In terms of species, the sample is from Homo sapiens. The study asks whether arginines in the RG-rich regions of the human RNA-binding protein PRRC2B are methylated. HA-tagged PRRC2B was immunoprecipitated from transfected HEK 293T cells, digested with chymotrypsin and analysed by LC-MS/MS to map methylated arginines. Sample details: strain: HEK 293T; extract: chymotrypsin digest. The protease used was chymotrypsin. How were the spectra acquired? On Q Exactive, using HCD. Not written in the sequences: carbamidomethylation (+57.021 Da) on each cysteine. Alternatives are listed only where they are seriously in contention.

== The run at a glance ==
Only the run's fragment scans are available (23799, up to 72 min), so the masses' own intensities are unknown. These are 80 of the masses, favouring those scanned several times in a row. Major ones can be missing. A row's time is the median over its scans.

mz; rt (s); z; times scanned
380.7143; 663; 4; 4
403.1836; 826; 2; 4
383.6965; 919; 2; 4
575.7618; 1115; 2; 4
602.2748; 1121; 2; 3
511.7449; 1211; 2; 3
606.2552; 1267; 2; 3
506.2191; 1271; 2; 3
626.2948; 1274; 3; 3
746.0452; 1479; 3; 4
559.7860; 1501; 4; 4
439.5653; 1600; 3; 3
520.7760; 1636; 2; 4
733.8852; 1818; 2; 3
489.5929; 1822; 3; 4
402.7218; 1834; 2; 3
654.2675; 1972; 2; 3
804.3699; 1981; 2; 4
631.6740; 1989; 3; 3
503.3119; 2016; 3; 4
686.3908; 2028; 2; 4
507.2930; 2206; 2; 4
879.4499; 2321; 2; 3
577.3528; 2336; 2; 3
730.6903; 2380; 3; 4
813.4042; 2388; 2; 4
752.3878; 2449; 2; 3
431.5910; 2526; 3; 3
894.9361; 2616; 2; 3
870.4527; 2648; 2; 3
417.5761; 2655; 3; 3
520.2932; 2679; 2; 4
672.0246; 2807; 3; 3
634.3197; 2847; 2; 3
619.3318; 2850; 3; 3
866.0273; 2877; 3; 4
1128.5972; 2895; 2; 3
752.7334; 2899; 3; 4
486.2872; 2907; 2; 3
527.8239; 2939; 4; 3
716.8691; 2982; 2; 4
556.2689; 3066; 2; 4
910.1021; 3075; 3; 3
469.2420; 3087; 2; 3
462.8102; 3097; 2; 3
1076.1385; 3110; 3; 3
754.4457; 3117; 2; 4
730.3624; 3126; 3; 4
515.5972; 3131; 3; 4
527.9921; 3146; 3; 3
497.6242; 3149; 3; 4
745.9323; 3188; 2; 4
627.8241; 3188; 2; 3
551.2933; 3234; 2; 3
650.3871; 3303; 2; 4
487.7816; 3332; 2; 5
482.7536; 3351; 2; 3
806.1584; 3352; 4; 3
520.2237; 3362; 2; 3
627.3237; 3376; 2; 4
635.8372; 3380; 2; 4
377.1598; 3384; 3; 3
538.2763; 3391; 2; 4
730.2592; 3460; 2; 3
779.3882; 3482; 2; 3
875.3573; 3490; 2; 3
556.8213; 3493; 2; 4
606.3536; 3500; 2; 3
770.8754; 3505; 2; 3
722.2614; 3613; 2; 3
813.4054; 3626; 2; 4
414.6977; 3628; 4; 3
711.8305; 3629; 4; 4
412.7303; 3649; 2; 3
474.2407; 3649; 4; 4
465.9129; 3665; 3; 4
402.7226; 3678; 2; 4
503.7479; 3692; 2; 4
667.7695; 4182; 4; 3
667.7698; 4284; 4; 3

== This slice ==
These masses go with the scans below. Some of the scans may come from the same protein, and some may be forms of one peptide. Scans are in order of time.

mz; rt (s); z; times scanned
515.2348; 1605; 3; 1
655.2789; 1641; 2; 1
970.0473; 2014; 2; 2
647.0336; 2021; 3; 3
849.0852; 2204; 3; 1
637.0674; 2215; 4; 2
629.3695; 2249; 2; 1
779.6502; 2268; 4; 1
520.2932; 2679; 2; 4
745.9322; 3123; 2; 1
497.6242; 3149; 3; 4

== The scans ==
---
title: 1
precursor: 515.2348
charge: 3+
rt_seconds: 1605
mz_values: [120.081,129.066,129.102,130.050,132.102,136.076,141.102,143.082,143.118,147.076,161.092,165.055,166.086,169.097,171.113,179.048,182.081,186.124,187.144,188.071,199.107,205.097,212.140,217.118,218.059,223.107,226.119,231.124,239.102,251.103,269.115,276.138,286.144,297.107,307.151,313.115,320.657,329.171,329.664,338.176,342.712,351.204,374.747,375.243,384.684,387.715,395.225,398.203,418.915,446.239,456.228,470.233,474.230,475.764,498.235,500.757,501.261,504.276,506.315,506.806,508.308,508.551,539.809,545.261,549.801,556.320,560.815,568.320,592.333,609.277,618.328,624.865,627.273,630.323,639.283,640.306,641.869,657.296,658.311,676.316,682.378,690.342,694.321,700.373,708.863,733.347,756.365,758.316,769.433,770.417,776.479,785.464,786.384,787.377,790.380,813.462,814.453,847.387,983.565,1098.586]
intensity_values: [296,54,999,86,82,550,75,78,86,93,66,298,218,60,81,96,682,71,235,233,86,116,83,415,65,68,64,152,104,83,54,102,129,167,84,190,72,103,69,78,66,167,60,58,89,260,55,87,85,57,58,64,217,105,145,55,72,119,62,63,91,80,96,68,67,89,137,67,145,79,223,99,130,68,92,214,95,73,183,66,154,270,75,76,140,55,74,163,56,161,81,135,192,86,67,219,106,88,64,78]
Candidates, best first:
  TSREPSQMEM[+15.9949]KGF (confidence 98%)
Protein: Protein PRRC2B (PRRC2B, Q5JSZ5)
Assigned peaks: 166.086: y1, 223.107: y2, 351.204: y3, 498.235: y4, 627.273: y5, 758.316: y6, 474.230: b4, 286.144: b5++, 658.311: b6, 329.664: b6++, 786.384: b7, 205.097: y2-H2O, 609.277: y5-H2O, 694.321: y6-CH4SO, 456.228: b4-H2O, 640.306: b6-H2O, 320.657: b6-H2O++, 384.684: b7-H2O++, 161.092: a2, 630.323: a6, 120.081: Imm-F

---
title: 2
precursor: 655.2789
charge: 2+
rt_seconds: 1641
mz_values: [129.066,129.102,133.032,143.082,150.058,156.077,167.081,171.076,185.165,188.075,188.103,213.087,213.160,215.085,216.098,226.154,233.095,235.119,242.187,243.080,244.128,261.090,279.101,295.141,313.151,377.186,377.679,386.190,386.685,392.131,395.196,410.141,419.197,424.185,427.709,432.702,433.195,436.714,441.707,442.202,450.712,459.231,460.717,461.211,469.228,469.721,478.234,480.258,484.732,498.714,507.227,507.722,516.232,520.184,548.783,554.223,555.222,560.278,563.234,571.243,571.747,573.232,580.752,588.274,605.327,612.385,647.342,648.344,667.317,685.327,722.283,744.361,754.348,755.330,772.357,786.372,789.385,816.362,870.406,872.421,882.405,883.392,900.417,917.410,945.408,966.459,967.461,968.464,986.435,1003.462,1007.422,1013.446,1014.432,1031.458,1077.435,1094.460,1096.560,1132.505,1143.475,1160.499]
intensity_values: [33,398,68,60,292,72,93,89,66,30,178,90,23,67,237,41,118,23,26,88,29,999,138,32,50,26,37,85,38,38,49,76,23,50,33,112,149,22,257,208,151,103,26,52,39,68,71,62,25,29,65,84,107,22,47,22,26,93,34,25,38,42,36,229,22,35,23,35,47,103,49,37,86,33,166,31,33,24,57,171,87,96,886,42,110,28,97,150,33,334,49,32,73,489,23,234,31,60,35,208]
Candidates, best first:
  NTSREPSQMEM (confidence 99%)
Protein: Protein PRRC2B (PRRC2B, Q5JSZ5)
Assigned peaks: 150.058: y1, 279.101: y2, 410.141: y3, 722.283: y6, 1007.422: y8, 1094.460: y9, 216.098: b2, 459.231: b4, 588.274: b5, 685.327: b6, 772.357: b7, 386.685: b7++, 900.417: b8, 450.712: b8++, 1031.458: b9, 516.232: b9++, 1160.499: b10, 580.752: b10++, 261.090: y2-H2O, 392.131: y3-H2O, 520.184: y4-H2O, 1077.435: y9-NH3, 442.202: b4-NH3, 571.243: b5-NH3, 667.317: b6-H2O, 754.348: b7-H2O, 755.330: b7-NH3, 377.679: b7-H2O++, 882.405: b8-H2O, 883.392: b8-NH3, 441.707: b8-H2O++, 1013.446: b9-H2O, 1014.432: b9-NH3, 507.227: b9-H2O++, 507.722: b9-NH3++, 1143.475: b10-NH3, 571.747: b10-H2O++, 188.103: a2, 560.278: a5, 744.361: a7, 872.421: a8, 1003.462: a9, 1132.505: a10, 295.141: internal PSQ-H2O, 313.151: internal PSQ, 573.232: internal PSQME

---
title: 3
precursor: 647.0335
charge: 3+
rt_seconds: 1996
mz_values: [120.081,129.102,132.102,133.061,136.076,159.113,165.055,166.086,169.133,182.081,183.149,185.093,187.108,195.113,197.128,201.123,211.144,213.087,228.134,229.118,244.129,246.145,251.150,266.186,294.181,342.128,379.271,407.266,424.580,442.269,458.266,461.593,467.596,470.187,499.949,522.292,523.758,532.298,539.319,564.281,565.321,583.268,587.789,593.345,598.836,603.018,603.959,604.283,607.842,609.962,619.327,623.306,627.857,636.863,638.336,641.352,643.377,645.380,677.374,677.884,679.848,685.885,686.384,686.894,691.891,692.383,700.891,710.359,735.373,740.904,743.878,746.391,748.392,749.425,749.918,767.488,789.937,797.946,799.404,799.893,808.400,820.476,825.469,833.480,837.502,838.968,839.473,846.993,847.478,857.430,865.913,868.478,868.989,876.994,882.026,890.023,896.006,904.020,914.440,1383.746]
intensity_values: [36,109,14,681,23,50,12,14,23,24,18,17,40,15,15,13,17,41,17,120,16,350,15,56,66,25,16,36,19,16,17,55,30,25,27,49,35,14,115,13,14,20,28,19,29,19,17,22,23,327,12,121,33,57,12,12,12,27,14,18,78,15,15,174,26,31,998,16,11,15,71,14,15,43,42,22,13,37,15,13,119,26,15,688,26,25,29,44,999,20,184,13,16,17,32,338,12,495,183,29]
Candidates, best first:
  SVGAPRRIPPPGSQPPVLN (confidence 99%)
Protein: Protein PRRC2B (PRRC2B, Q5JSZ5)
Assigned peaks: 133.061: y1, 246.145: y2, 442.269: y4, 539.319: y5, 686.384: y13++, 876.994: y17++, 187.108: b2, 244.129: b3, 837.502: b8, 593.345: b12++, 636.863: b13++, 700.891: b14++, 797.946: b16++, 847.478: b17++, 904.020: b18++, 228.134: y2-H2O, 229.118: y2-NH3, 522.292: y5-NH3, 839.473: y16-H2O++, 868.478: y17-NH3++, 820.476: b8-NH3, 627.857: b13-H2O++, 1383.746: b14-NH3, 691.891: b14-H2O++, 692.383: b14-NH3++, 740.904: b15-NH3++, 838.968: b17-NH3++, 159.113: a2, 641.352: precursor-NH3+++, 169.133: internal PV-CO, 183.149: internal IP-CO, 195.113: internal PP, 197.128: internal PV, 211.144: internal IP, 294.181: internal PPV, 407.266: internal PPVL, 564.281: internal PPPGSQ

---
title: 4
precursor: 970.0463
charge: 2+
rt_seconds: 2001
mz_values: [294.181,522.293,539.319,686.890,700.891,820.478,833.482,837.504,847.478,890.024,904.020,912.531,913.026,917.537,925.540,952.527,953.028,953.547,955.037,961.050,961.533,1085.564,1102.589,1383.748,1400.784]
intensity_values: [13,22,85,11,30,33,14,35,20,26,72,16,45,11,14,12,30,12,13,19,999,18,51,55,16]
Same neutral mass as scan 3, in a different charge state and at about the same time. Shared peaks include scan 3's b8, b14++, b17++, b18++ and y5.
Candidates, best first:
  SVGAPRRIPPPGSQPPVLN (confidence 60%)
Protein: Protein PRRC2B (PRRC2B, Q5JSZ5), if the peptide is right
Assigned peaks: 539.319: y5, 1102.589: y11, 837.504: b8, 1400.784: b14, 700.891: b14++, 847.478: b17++, 904.020: b18++, 522.293: y5-NH3, 1085.564: y11-NH3, 820.478: b8-NH3, 917.537: b9-NH3, 1383.748: b14-NH3, 961.050: precursor-H2O++, 961.533: precursor-NH3++, 294.181: internal PPV

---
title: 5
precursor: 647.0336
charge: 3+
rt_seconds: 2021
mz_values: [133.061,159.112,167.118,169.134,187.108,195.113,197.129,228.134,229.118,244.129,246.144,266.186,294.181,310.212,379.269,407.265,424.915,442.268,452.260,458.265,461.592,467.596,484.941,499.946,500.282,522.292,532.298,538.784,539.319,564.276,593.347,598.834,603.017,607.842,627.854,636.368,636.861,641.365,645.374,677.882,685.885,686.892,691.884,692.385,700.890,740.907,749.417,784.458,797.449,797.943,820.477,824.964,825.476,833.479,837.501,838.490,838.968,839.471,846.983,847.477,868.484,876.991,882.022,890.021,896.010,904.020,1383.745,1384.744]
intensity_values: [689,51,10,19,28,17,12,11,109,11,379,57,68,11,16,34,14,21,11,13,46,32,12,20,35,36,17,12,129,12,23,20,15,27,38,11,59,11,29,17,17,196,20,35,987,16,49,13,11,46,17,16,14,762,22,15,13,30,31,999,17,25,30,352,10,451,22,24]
The same precursor as scan 3 and at about the same time. The peaks in common include that scan's b16++, b17++, b18++, y1, y2, y4, y5 and y17++.
Candidates, best first:
  SVGAPRRIPPPGSQPPVLN (confidence 99%)
Protein: Protein PRRC2B (PRRC2B, Q5JSZ5)
Assigned peaks: 133.061: y1, 246.144: y2, 442.268: y4, 539.319: y5, 876.991: y17++, 187.108: b2, 244.129: b3, 837.501: b8, 593.347: b12++, 636.861: b13++, 700.890: b14++, 749.417: b15++, 797.943: b16++, 847.477: b17++, 904.020: b18++, 228.134: y2-H2O, 229.118: y2-NH3, 522.292: y5-NH3, 677.882: y13-NH3++, 868.484: y17-NH3++, 820.477: b8-NH3, 627.854: b13-H2O++, 1383.745: b14-NH3, 691.884: b14-H2O++, 740.907: b15-NH3++, 838.968: b17-NH3++, 159.112: a2, 167.118: internal PP-CO, 169.134: internal PV-CO, 195.113: internal PP, 197.129: internal PV, 294.181: internal PPV, 310.212: internal PVL, 407.265: internal PPVL, 564.276: internal PPPGSQ, 1384.744: b14-NH3 iso1

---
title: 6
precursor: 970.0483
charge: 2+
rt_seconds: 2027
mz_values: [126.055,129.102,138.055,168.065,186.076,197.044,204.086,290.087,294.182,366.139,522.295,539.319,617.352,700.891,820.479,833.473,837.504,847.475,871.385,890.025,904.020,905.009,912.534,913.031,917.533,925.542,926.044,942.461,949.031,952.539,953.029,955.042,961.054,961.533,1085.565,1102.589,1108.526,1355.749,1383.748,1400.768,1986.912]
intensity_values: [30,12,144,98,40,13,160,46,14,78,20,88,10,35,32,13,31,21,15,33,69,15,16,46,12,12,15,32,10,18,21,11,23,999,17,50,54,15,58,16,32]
The same neutral mass as scan 5, in a different charge state and at about the same time. Shared peaks include scan 5's b8, b14++, b17++, b18++ and y5.
Candidates, best first:
  SVGAPRRIPPPGSQPPVLN (confidence 60%)
Protein: Protein PRRC2B (PRRC2B, Q5JSZ5), if the peptide is right
Assigned peaks: 539.319: y5, 1102.589: y11, 837.504: b8, 1400.768: b14, 700.891: b14++, 847.475: b17++, 904.020: b18++, 522.295: y5-NH3, 1085.565: y11-NH3, 820.479: b8-NH3, 917.533: b9-NH3, 1383.748: b14-NH3, 961.533: precursor-NH3++, 294.182: internal PPV

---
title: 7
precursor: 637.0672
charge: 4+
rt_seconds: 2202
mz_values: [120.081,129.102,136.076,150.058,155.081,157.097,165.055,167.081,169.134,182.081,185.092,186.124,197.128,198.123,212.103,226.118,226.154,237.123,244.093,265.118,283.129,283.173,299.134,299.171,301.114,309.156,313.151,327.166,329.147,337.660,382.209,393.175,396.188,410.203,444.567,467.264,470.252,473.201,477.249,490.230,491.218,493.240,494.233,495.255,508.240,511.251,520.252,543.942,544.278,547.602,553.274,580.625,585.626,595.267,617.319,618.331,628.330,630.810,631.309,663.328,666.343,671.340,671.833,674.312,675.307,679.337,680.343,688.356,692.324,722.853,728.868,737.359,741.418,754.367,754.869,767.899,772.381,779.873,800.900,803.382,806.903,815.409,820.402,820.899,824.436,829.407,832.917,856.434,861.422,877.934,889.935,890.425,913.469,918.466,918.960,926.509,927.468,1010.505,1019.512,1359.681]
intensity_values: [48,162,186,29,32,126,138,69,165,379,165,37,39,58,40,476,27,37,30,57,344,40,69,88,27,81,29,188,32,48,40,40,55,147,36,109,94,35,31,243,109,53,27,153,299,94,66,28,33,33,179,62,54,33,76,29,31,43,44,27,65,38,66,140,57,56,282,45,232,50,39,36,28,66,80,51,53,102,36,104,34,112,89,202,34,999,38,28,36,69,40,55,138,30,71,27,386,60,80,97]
Candidates, best first:
  KGFHFADSKQNVPSGGPVPSPQTY (confidence 99%)
Protein: Protein PRRC2B (PRRC2B, Q5JSZ5)
Assigned peaks: 182.081: y1, 283.129: y2, 508.240: y4, 595.267: y5, 692.324: y6, 186.124: b2, 470.252: b4, 617.319: b5, 688.356: b6, 803.382: b7, 630.810: b11++, 1359.681: b12, 680.343: b12++, 728.868: b13++, 772.381: b14++, 800.900: b15++, 829.407: b16++, 553.274: b16+++, 877.934: b17++, 585.626: b17+++, 927.468: b18++, 1019.512: b20++, 265.118: y2-H2O, 393.175: y3-H2O, 490.230: y4-H2O, 491.218: y4-NH3, 674.312: y6-H2O, 671.833: b12-NH3++, 820.402: b16-H2O++, 820.899: b16-NH3++, 918.466: b18-H2O++, 918.960: b18-NH3++, 1010.505: b20-H2O++, 155.081: internal GP, 157.097: internal PS-CO, 167.081: internal PS-H2O, 169.134: internal VP-CO, 185.092: internal PS, 197.128: internal VP, 198.123: internal PQ-CO, 212.103: internal GGP, 226.118: internal PQ, 299.134: internal PSGG, 309.156: internal PQT-H2O, 313.151: internal SPQ, 327.166: internal PQT, 396.188: internal PSGGP, 410.203: internal PSPQ, 495.255: internal PSGGPV, 511.251: internal PSPQT, 120.081: Imm-F, 136.076: Imm-Y, 631.309: b11++ iso1

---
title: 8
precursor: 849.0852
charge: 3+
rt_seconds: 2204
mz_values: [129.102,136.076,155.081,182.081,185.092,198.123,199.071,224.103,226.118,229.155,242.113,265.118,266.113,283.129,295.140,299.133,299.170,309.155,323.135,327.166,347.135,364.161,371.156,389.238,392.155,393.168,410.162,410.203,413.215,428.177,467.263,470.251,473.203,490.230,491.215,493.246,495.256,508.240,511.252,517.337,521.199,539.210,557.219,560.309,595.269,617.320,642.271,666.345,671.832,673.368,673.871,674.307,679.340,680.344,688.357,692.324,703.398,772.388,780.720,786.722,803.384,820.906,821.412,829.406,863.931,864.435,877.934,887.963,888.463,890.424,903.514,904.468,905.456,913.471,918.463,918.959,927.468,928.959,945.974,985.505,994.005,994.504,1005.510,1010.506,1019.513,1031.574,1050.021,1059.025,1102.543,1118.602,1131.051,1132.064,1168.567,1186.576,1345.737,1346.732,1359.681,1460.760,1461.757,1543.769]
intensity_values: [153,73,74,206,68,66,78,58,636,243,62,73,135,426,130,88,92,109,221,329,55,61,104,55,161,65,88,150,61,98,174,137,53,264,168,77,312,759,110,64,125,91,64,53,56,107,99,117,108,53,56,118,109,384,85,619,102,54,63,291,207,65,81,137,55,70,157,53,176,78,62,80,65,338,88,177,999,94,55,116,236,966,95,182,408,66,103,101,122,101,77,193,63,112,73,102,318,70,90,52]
Same neutral mass as scan 7, in a different charge state and at about the same time. The peaks in common include scan 7's b17++, b18++, b20++, y1, y2, y4, y5 and y6.
Candidates, best first:
  KGFHFADSKQNVPSGGPVPSPQTY (confidence 99%)
Protein: Protein PRRC2B (PRRC2B, Q5JSZ5)
Assigned peaks: 182.081: y1, 283.129: y2, 508.240: y4, 595.269: y5, 692.324: y6, 1186.576: y12, 470.251: b4, 617.320: b5, 688.357: b6, 803.384: b7, 890.424: b8, 1359.681: b12, 680.344: b12++, 1543.769: b14, 772.388: b14++, 829.406: b16++, 877.934: b17++, 927.468: b18++, 1019.513: b20++, 1132.064: b22++, 265.118: y2-H2O, 490.230: y4-H2O, 491.215: y4-NH3, 1168.567: y12-H2O, 671.832: b12-NH3++, 918.463: b18-H2O++, 918.959: b18-NH3++, 1010.506: b20-H2O++, 1059.025: b21-H2O++, 155.081: internal GP, 185.092: internal PS, 198.123: internal PQ-CO, 224.103: internal PSG-H2O, 226.118: internal PQ, 242.113: internal PSG, 299.133: internal PSGG, 309.155: internal PQT-H2O, 327.166: internal PQT, 410.203: internal PSPQ, 495.256: internal PSGGPV, 511.252: internal PSPQT, 136.076: Imm-Y

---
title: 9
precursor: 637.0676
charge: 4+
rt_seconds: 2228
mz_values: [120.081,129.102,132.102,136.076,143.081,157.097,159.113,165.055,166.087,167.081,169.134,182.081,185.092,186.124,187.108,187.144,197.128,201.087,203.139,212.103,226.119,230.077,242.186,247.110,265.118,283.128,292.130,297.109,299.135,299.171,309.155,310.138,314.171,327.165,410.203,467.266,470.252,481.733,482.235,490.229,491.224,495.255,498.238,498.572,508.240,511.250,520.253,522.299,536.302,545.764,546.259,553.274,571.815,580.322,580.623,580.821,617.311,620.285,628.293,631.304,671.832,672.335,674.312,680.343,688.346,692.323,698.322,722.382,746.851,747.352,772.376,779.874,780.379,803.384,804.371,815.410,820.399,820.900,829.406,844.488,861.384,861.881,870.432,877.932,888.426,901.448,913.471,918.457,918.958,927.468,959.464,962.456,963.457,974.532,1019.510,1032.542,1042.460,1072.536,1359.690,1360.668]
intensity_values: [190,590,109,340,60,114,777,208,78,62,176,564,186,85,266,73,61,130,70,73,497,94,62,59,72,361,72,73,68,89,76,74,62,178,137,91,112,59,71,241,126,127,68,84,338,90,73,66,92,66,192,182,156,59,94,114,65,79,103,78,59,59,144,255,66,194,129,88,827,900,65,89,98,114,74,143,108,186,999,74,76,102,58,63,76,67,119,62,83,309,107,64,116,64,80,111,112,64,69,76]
The same precursor as scan 7 and at about the same time. Shared peaks include that scan's b16+++, b17++, b18++, b20++, y1, y2, y4 and y6.
Candidates, best first:
  KGFHFADSKQNVPSGGPVPSPQTY (confidence 99%)
Protein: Protein PRRC2B (PRRC2B, Q5JSZ5)
Assigned peaks: 182.081: y1, 283.128: y2, 508.240: y4, 692.323: y6, 186.124: b2, 470.252: b4, 803.384: b7, 1359.690: b12, 680.343: b12++, 829.406: b16++, 553.274: b16+++, 877.932: b17++, 927.468: b18++, 1019.510: b20++, 265.118: y2-H2O, 490.229: y4-H2O, 674.312: y6-H2O, 870.432: y8-H2O, 671.832: b12-NH3++, 820.399: b16-H2O++, 820.900: b16-NH3++, 918.457: b18-H2O++, 918.958: b18-NH3++, 212.103: internal GGP, 299.135: internal PSGG, 309.155: internal PQT-H2O, 327.165: internal PQT, 410.203: internal PSPQ, 495.255: internal PSGGPV, 511.250: internal PSPQT, 120.081: Imm-F, 136.076: Imm-Y, 672.335: b12-NH3++ iso1

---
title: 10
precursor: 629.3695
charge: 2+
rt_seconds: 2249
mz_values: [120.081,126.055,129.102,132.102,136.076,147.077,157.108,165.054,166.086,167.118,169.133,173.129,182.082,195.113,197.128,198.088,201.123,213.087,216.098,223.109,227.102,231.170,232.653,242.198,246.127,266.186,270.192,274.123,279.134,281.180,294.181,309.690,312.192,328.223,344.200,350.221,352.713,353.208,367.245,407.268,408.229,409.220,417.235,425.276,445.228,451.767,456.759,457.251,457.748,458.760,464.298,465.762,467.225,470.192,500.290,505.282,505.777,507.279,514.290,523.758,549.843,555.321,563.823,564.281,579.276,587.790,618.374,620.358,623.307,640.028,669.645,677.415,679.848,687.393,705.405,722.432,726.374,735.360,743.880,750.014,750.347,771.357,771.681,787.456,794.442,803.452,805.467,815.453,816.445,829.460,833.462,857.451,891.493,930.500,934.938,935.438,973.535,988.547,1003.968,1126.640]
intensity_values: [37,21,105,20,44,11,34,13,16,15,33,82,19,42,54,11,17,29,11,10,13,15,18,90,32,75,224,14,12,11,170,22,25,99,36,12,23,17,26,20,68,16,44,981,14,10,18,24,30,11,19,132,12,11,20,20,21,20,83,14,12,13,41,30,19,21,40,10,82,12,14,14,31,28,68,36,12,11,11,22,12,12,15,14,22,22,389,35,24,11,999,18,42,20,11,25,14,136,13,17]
Candidates, best first:
  RIPPPGSQPPVL (confidence 99%)
Protein: Protein PRRC2B (PRRC2B, Q5JSZ5)
Assigned peaks: 132.102: y1, 231.170: y2, 328.223: y3, 425.276: y4, 794.442: y8, 891.493: y9, 988.547: y10, 270.192: b2, 367.245: b3, 464.298: b4, 618.374: b6, 309.690: b6++, 705.405: b7, 353.208: b7++, 833.462: b8, 417.235: b8++, 465.762: b9++, 514.290: b10++, 1126.640: b11, 563.823: b11++, 407.268: y4-H2O, 350.221: b3-NH3, 687.393: b7-H2O, 344.200: b7-H2O++, 815.453: b8-H2O, 408.229: b8-H2O++, 456.759: b9-H2O++, 457.251: b9-NH3++, 505.282: b10-H2O++, 505.777: b10-NH3++, 242.198: a2, 805.467: a8, 620.358: precursor-H2O++, 167.118: internal PP-CO, 169.133: internal PV-CO, 195.113: internal PP, 197.128: internal PV, 198.088: internal SQ-H2O, 216.098: internal SQ, 294.181: internal PPV, 467.225: internal PPGSQ, 564.281: internal PPPGSQ

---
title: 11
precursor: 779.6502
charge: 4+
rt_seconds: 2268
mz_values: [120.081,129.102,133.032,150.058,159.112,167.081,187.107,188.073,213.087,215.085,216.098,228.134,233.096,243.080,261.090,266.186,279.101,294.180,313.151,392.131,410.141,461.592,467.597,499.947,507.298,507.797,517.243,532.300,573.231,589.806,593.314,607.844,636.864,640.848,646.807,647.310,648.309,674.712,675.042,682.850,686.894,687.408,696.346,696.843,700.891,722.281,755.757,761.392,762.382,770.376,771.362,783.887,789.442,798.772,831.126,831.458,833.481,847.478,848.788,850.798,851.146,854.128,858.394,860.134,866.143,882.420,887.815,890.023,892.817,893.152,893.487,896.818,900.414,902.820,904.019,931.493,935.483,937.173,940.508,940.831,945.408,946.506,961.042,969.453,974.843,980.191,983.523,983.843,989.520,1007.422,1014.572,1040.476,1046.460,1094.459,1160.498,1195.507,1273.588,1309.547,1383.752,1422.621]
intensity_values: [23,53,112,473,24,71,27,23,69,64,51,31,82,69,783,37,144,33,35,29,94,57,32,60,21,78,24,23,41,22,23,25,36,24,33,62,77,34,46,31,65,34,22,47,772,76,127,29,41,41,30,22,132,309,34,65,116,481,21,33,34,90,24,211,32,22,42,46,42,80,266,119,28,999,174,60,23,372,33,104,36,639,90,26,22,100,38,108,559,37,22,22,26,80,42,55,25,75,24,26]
Relative to scan 5, the neutral mass is about 1176.49 Da heavier. Shared peaks include that scan's b2, b13++, b14++, b17++ and b18++. Shifted by that mass: that scan's y1 to 1309.547 (y11 here), y2 to 1422.621 (y12 here).
Candidates, best first:
  SVGAPRRIPPPGSQPPVLNTSREPSQMEM (confidence 99%)
Protein: Protein PRRC2B (PRRC2B, Q5JSZ5)
Assigned peaks: 150.058: y1, 279.101: y2, 410.141: y3, 722.281: y6, 1007.422: y8, 1094.459: y9, 1195.507: y10, 1309.547: y11, 1422.621: y12, 187.107: b2, 636.864: b13++, 700.891: b14++, 467.597: b14+++, 499.947: b15+++, 532.300: b16+++, 847.478: b17++, 904.019: b18++, 961.042: b19++, 674.712: b20+++, 755.757: b22+++, 798.772: b23+++, 831.126: b24+++, 860.134: b25+++, 902.820: b26+++, 946.506: b27+++, 989.520: b28+++, 261.090: y2-H2O, 392.131: y3-H2O, 507.298: b10-H2O++, 507.797: b10-NH3++, 1383.752: b14-NH3, 159.112: a2, 216.098: internal SQ, 228.134: internal LN, 294.180: internal PPV, 313.151: internal SQP, 573.231: internal PSQME, 675.042: b20+++ iso1, 831.458: b24+++ iso1

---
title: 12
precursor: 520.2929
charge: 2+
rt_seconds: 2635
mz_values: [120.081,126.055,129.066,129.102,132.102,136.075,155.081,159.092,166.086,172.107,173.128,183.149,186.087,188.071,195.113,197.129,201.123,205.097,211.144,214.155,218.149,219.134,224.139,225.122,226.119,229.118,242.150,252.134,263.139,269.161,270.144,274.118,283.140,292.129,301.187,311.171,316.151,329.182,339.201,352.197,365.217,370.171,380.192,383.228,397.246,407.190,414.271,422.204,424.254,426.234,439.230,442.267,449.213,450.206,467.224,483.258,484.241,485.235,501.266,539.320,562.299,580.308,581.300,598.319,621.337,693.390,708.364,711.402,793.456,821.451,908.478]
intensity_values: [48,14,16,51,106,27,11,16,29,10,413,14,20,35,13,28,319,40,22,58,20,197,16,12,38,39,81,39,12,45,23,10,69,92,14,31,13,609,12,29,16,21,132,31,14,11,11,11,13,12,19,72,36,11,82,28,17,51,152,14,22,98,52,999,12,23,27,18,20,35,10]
Candidates, best first:
  SIQLPPGQSL (confidence 99%)
Protein: Protein PRRC2B (PRRC2B, Q5JSZ5)
Assigned peaks: 132.102: y1, 219.134: y2, 501.266: y5, 598.319: y6, 711.402: y7, 201.123: b2, 329.182: b3, 442.267: b4, 539.320: b5, 693.390: b7, 821.451: b8, 908.478: b9, 483.258: y5-H2O, 484.241: y5-NH3, 580.308: y6-H2O, 311.171: b3-H2O, 424.254: b4-H2O, 173.128: a2, 301.187: a3, 414.271: a4, 793.456: a8, 155.081: internal PG, 183.149: internal LP-CO, 186.087: internal GQ, 195.113: internal PP, 211.144: internal LP, 214.155: internal IQ-CO, 242.150: internal IQ, 252.134: internal PPG, 283.140: internal PGQ, 339.201: internal QLP, 365.217: internal LPPG, 370.171: internal PGQS, 380.192: internal PPGQ, 467.224: internal PPGQS

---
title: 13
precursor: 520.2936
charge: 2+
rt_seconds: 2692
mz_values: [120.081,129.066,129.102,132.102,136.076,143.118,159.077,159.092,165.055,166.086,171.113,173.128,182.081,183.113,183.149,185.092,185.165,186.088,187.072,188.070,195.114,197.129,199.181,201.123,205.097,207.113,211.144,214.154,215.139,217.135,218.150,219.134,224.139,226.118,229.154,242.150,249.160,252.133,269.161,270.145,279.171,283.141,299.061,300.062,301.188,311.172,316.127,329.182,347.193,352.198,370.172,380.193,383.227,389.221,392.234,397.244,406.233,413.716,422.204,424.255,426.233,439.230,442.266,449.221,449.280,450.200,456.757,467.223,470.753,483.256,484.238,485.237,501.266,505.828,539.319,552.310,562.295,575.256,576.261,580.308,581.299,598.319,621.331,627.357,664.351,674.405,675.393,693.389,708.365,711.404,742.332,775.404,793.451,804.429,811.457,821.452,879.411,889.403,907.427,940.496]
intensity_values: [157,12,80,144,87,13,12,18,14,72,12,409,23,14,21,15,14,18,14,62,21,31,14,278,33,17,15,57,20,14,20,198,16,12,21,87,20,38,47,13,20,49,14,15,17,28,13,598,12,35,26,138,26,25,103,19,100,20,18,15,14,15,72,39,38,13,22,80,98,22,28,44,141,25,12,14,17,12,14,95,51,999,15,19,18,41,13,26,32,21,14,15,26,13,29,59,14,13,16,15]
Same precursor as scan 12. Recurring here: scan 12's b5, b7, b8, y1, y2, y5, y6 and y7.
Candidates, best first:
  SIQLPPGQSL (confidence 99%)
Protein: Protein PRRC2B (PRRC2B, Q5JSZ5)
Assigned peaks: 132.102: y1, 219.134: y2, 347.193: y3, 501.266: y5, 598.319: y6, 711.404: y7, 201.123: b2, 329.182: b3, 442.266: b4, 539.319: b5, 693.389: b7, 821.452: b8, 483.256: y5-H2O, 484.238: y5-NH3, 580.308: y6-H2O, 183.113: b2-H2O, 311.172: b3-H2O, 424.255: b4-H2O, 804.429: b8-NH3, 173.128: a2, 301.188: a3, 793.451: a8, 183.149: internal LP-CO, 186.088: internal GQ, 195.114: internal PP, 211.144: internal LP, 214.154: internal IQ-CO, 242.150: internal IQ, 252.133: internal PPG, 283.141: internal PGQ, 370.172: internal PGQS, 380.193: internal PPGQ, 467.223: internal PPGQS

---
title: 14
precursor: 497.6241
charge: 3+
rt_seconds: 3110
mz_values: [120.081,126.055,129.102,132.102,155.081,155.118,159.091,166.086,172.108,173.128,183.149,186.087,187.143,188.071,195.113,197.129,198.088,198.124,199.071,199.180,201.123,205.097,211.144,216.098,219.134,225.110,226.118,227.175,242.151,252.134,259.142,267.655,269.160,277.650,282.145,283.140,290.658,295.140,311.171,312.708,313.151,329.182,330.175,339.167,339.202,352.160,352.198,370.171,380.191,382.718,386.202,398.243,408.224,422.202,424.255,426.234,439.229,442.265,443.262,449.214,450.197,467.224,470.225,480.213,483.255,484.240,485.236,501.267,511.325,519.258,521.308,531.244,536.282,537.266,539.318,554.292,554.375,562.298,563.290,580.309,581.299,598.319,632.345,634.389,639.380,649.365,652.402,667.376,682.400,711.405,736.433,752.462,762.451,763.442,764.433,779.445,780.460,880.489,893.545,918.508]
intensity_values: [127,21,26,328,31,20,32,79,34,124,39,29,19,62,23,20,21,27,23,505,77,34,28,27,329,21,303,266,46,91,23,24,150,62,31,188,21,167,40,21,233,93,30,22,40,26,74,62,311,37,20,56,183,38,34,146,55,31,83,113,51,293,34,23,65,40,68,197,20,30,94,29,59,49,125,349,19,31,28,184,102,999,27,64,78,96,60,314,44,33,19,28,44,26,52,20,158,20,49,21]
Compared with scan 13, this peptide measures about 451.28 Da heavier. Shared peaks include scan 13's y1, y2, y5, y6 and y7. Shifted by that mass: scan 13's b2 to 652.402 (b6 here), b3 to 780.460 (b7 here), b4 to 893.545 (b8 here).
Candidates, best first:
  ILPQSIQLPPGQSL (confidence 99%)
Protein: Protein PRRC2B (PRRC2B, Q5JSZ5)
Assigned peaks: 132.102: y1, 219.134: y2, 501.267: y5, 598.319: y6, 711.405: y7, 227.175: b2, 539.318: b5, 652.402: b6, 780.460: b7, 893.545: b8, 201.123: y2-H2O, 329.182: y3-H2O, 386.202: y4-H2O, 483.255: y5-H2O, 484.240: y5-NH3, 580.309: y6-H2O, 581.299: y6-NH3, 521.308: b5-H2O, 634.389: b6-H2O, 762.451: b7-H2O, 199.180: a2, 511.325: a5, 752.462: a7, 155.081: internal PG, 183.149: internal LP-CO, 186.087: internal GQ, 195.113: internal PP, 198.088: internal QS-H2O, 198.124: internal PQ-CO, 211.144: internal LP, 216.098: internal QS, 226.118: internal PQ, 242.151: internal IQ, 252.134: internal PPG, 283.140: internal PGQ, 295.140: internal PQS-H2O, 313.151: internal PQS, 339.202: internal LPQ, 370.171: internal PGQS, 380.191: internal PPGQ, 426.234: internal LPQS, 442.265: internal SIQL, 467.224: internal PPGQS, 554.292: internal PQSIQ, 667.376: internal PQSIQL

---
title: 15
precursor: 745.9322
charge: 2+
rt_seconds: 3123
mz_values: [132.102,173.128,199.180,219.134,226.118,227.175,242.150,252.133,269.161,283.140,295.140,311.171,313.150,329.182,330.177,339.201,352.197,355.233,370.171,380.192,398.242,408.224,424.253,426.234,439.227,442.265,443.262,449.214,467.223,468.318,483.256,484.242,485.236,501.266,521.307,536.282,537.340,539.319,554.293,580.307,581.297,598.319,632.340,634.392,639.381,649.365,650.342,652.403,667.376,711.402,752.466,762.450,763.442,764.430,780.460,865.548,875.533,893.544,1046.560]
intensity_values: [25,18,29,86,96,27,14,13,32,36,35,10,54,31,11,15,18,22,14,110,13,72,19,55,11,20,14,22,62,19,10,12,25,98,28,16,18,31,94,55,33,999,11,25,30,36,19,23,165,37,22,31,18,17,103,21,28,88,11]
The same neutral mass as scan 14, at another charge and at about the same time. Recurring here: scan 14's b6, b7, b8, y1, y2, y5, y6 and y7.
Candidates, best first:
  ILPQSIQLPPGQSL (confidence 99%)
Protein: Protein PRRC2B (PRRC2B, Q5JSZ5)
Assigned peaks: 132.102: y1, 219.134: y2, 501.266: y5, 598.319: y6, 711.402: y7, 227.175: b2, 539.319: b5, 652.403: b6, 780.460: b7, 893.544: b8, 329.182: y3-H2O, 483.256: y5-H2O, 484.242: y5-NH3, 580.307: y6-H2O, 581.297: y6-NH3, 521.307: b5-H2O, 634.392: b6-H2O, 762.450: b7-H2O, 875.533: b8-H2O, 199.180: a2, 752.466: a7, 865.548: a8, 226.118: internal PQ, 242.150: internal IQ, 252.133: internal PPG, 283.140: internal PGQ, 295.140: internal PQS-H2O, 313.150: internal PQS, 339.201: internal LPQ, 355.233: internal IQL, 370.171: internal PGQS, 380.192: internal PPGQ, 426.234: internal LPQS, 442.265: internal SIQL, 467.223: internal PPGQS, 554.293: internal PQSIQ, 667.376: internal PQSIQL

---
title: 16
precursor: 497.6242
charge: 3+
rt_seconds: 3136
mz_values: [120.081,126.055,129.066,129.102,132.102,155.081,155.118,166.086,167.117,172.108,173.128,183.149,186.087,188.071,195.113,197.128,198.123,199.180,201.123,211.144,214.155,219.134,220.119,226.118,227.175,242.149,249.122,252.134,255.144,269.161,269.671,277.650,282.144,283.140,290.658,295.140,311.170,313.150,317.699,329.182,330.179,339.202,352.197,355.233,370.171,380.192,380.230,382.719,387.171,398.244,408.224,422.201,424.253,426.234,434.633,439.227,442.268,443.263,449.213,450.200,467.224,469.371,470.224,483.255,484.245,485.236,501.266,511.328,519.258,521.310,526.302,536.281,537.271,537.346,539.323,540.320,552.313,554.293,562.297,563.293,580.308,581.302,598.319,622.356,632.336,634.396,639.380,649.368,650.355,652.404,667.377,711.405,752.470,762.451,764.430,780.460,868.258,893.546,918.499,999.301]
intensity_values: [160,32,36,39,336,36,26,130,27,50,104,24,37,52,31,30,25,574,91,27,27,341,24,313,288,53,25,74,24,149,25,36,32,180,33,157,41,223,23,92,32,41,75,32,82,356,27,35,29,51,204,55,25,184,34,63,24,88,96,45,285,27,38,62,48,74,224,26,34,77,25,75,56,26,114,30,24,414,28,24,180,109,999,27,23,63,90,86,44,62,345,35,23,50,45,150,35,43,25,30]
Same precursor as scan 14 and at about the same time. The peaks in common include that scan's b6, b7, b8, y1, y2, y5, y6 and y7.
Candidates, best first:
  ILPQSIQLPPGQSL (confidence 99%)
Protein: Protein PRRC2B (PRRC2B, Q5JSZ5)
Assigned peaks: 132.102: y1, 219.134: y2, 501.266: y5, 598.319: y6, 711.405: y7, 227.175: b2, 539.323: b5, 652.404: b6, 780.460: b7, 893.546: b8, 201.123: y2-H2O, 329.182: y3-H2O, 483.255: y5-H2O, 580.308: y6-H2O, 521.310: b5-H2O, 634.396: b6-H2O, 762.451: b7-H2O, 199.180: a2, 752.470: a7, 155.081: internal PG, 167.117: internal PP-CO, 183.149: internal LP-CO, 186.087: internal GQ, 195.113: internal PP, 198.123: internal PQ-CO, 211.144: internal LP, 214.155: internal IQ-CO, 226.118: internal PQ, 242.149: internal IQ, 252.134: internal PPG, 283.140: internal PGQ, 295.140: internal PQS-H2O, 313.150: internal PQS, 339.202: internal LPQ, 355.233: internal IQL, 370.171: internal PGQS, 380.192: internal PPGQ, 426.234: internal LPQS, 442.268: internal SIQL, 467.224: internal PPGQS, 554.293: internal PQSIQ, 667.377: internal PQSIQL

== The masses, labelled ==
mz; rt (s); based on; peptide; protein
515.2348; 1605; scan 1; TSREPSQMEM[+15.9949]KGF; PRRC2B
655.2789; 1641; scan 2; NTSREPSQMEM; PRRC2B
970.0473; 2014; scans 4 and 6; SVGAPRRIPPPGSQPPVLN (uncertain); PRRC2B, if the peptide is right
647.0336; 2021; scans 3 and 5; SVGAPRRIPPPGSQPPVLN; PRRC2B
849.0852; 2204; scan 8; KGFHFADSKQNVPSGGPVPSPQTY; PRRC2B
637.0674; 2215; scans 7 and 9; KGFHFADSKQNVPSGGPVPSPQTY; PRRC2B
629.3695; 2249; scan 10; RIPPPGSQPPVL; PRRC2B
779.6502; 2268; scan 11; SVGAPRRIPPPGSQPPVLNTSREPSQMEM; PRRC2B
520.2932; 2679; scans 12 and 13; SIQLPPGQSL; PRRC2B
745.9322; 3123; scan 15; ILPQSIQLPPGQSL; PRRC2B
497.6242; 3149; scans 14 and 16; ILPQSIQLPPGQSL; PRRC2B

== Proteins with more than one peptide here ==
- Scans 1, 2, 3, 5, 7, 8, 9, 10, 11, 12, 13, 14, 15 and 16: 8 peptides of Protein PRRC2B (PRRC2B, Q5JSZ5). These scans cover residues 2091-2157 of its 2229 residues. Scans 4 and 6 may belong here too.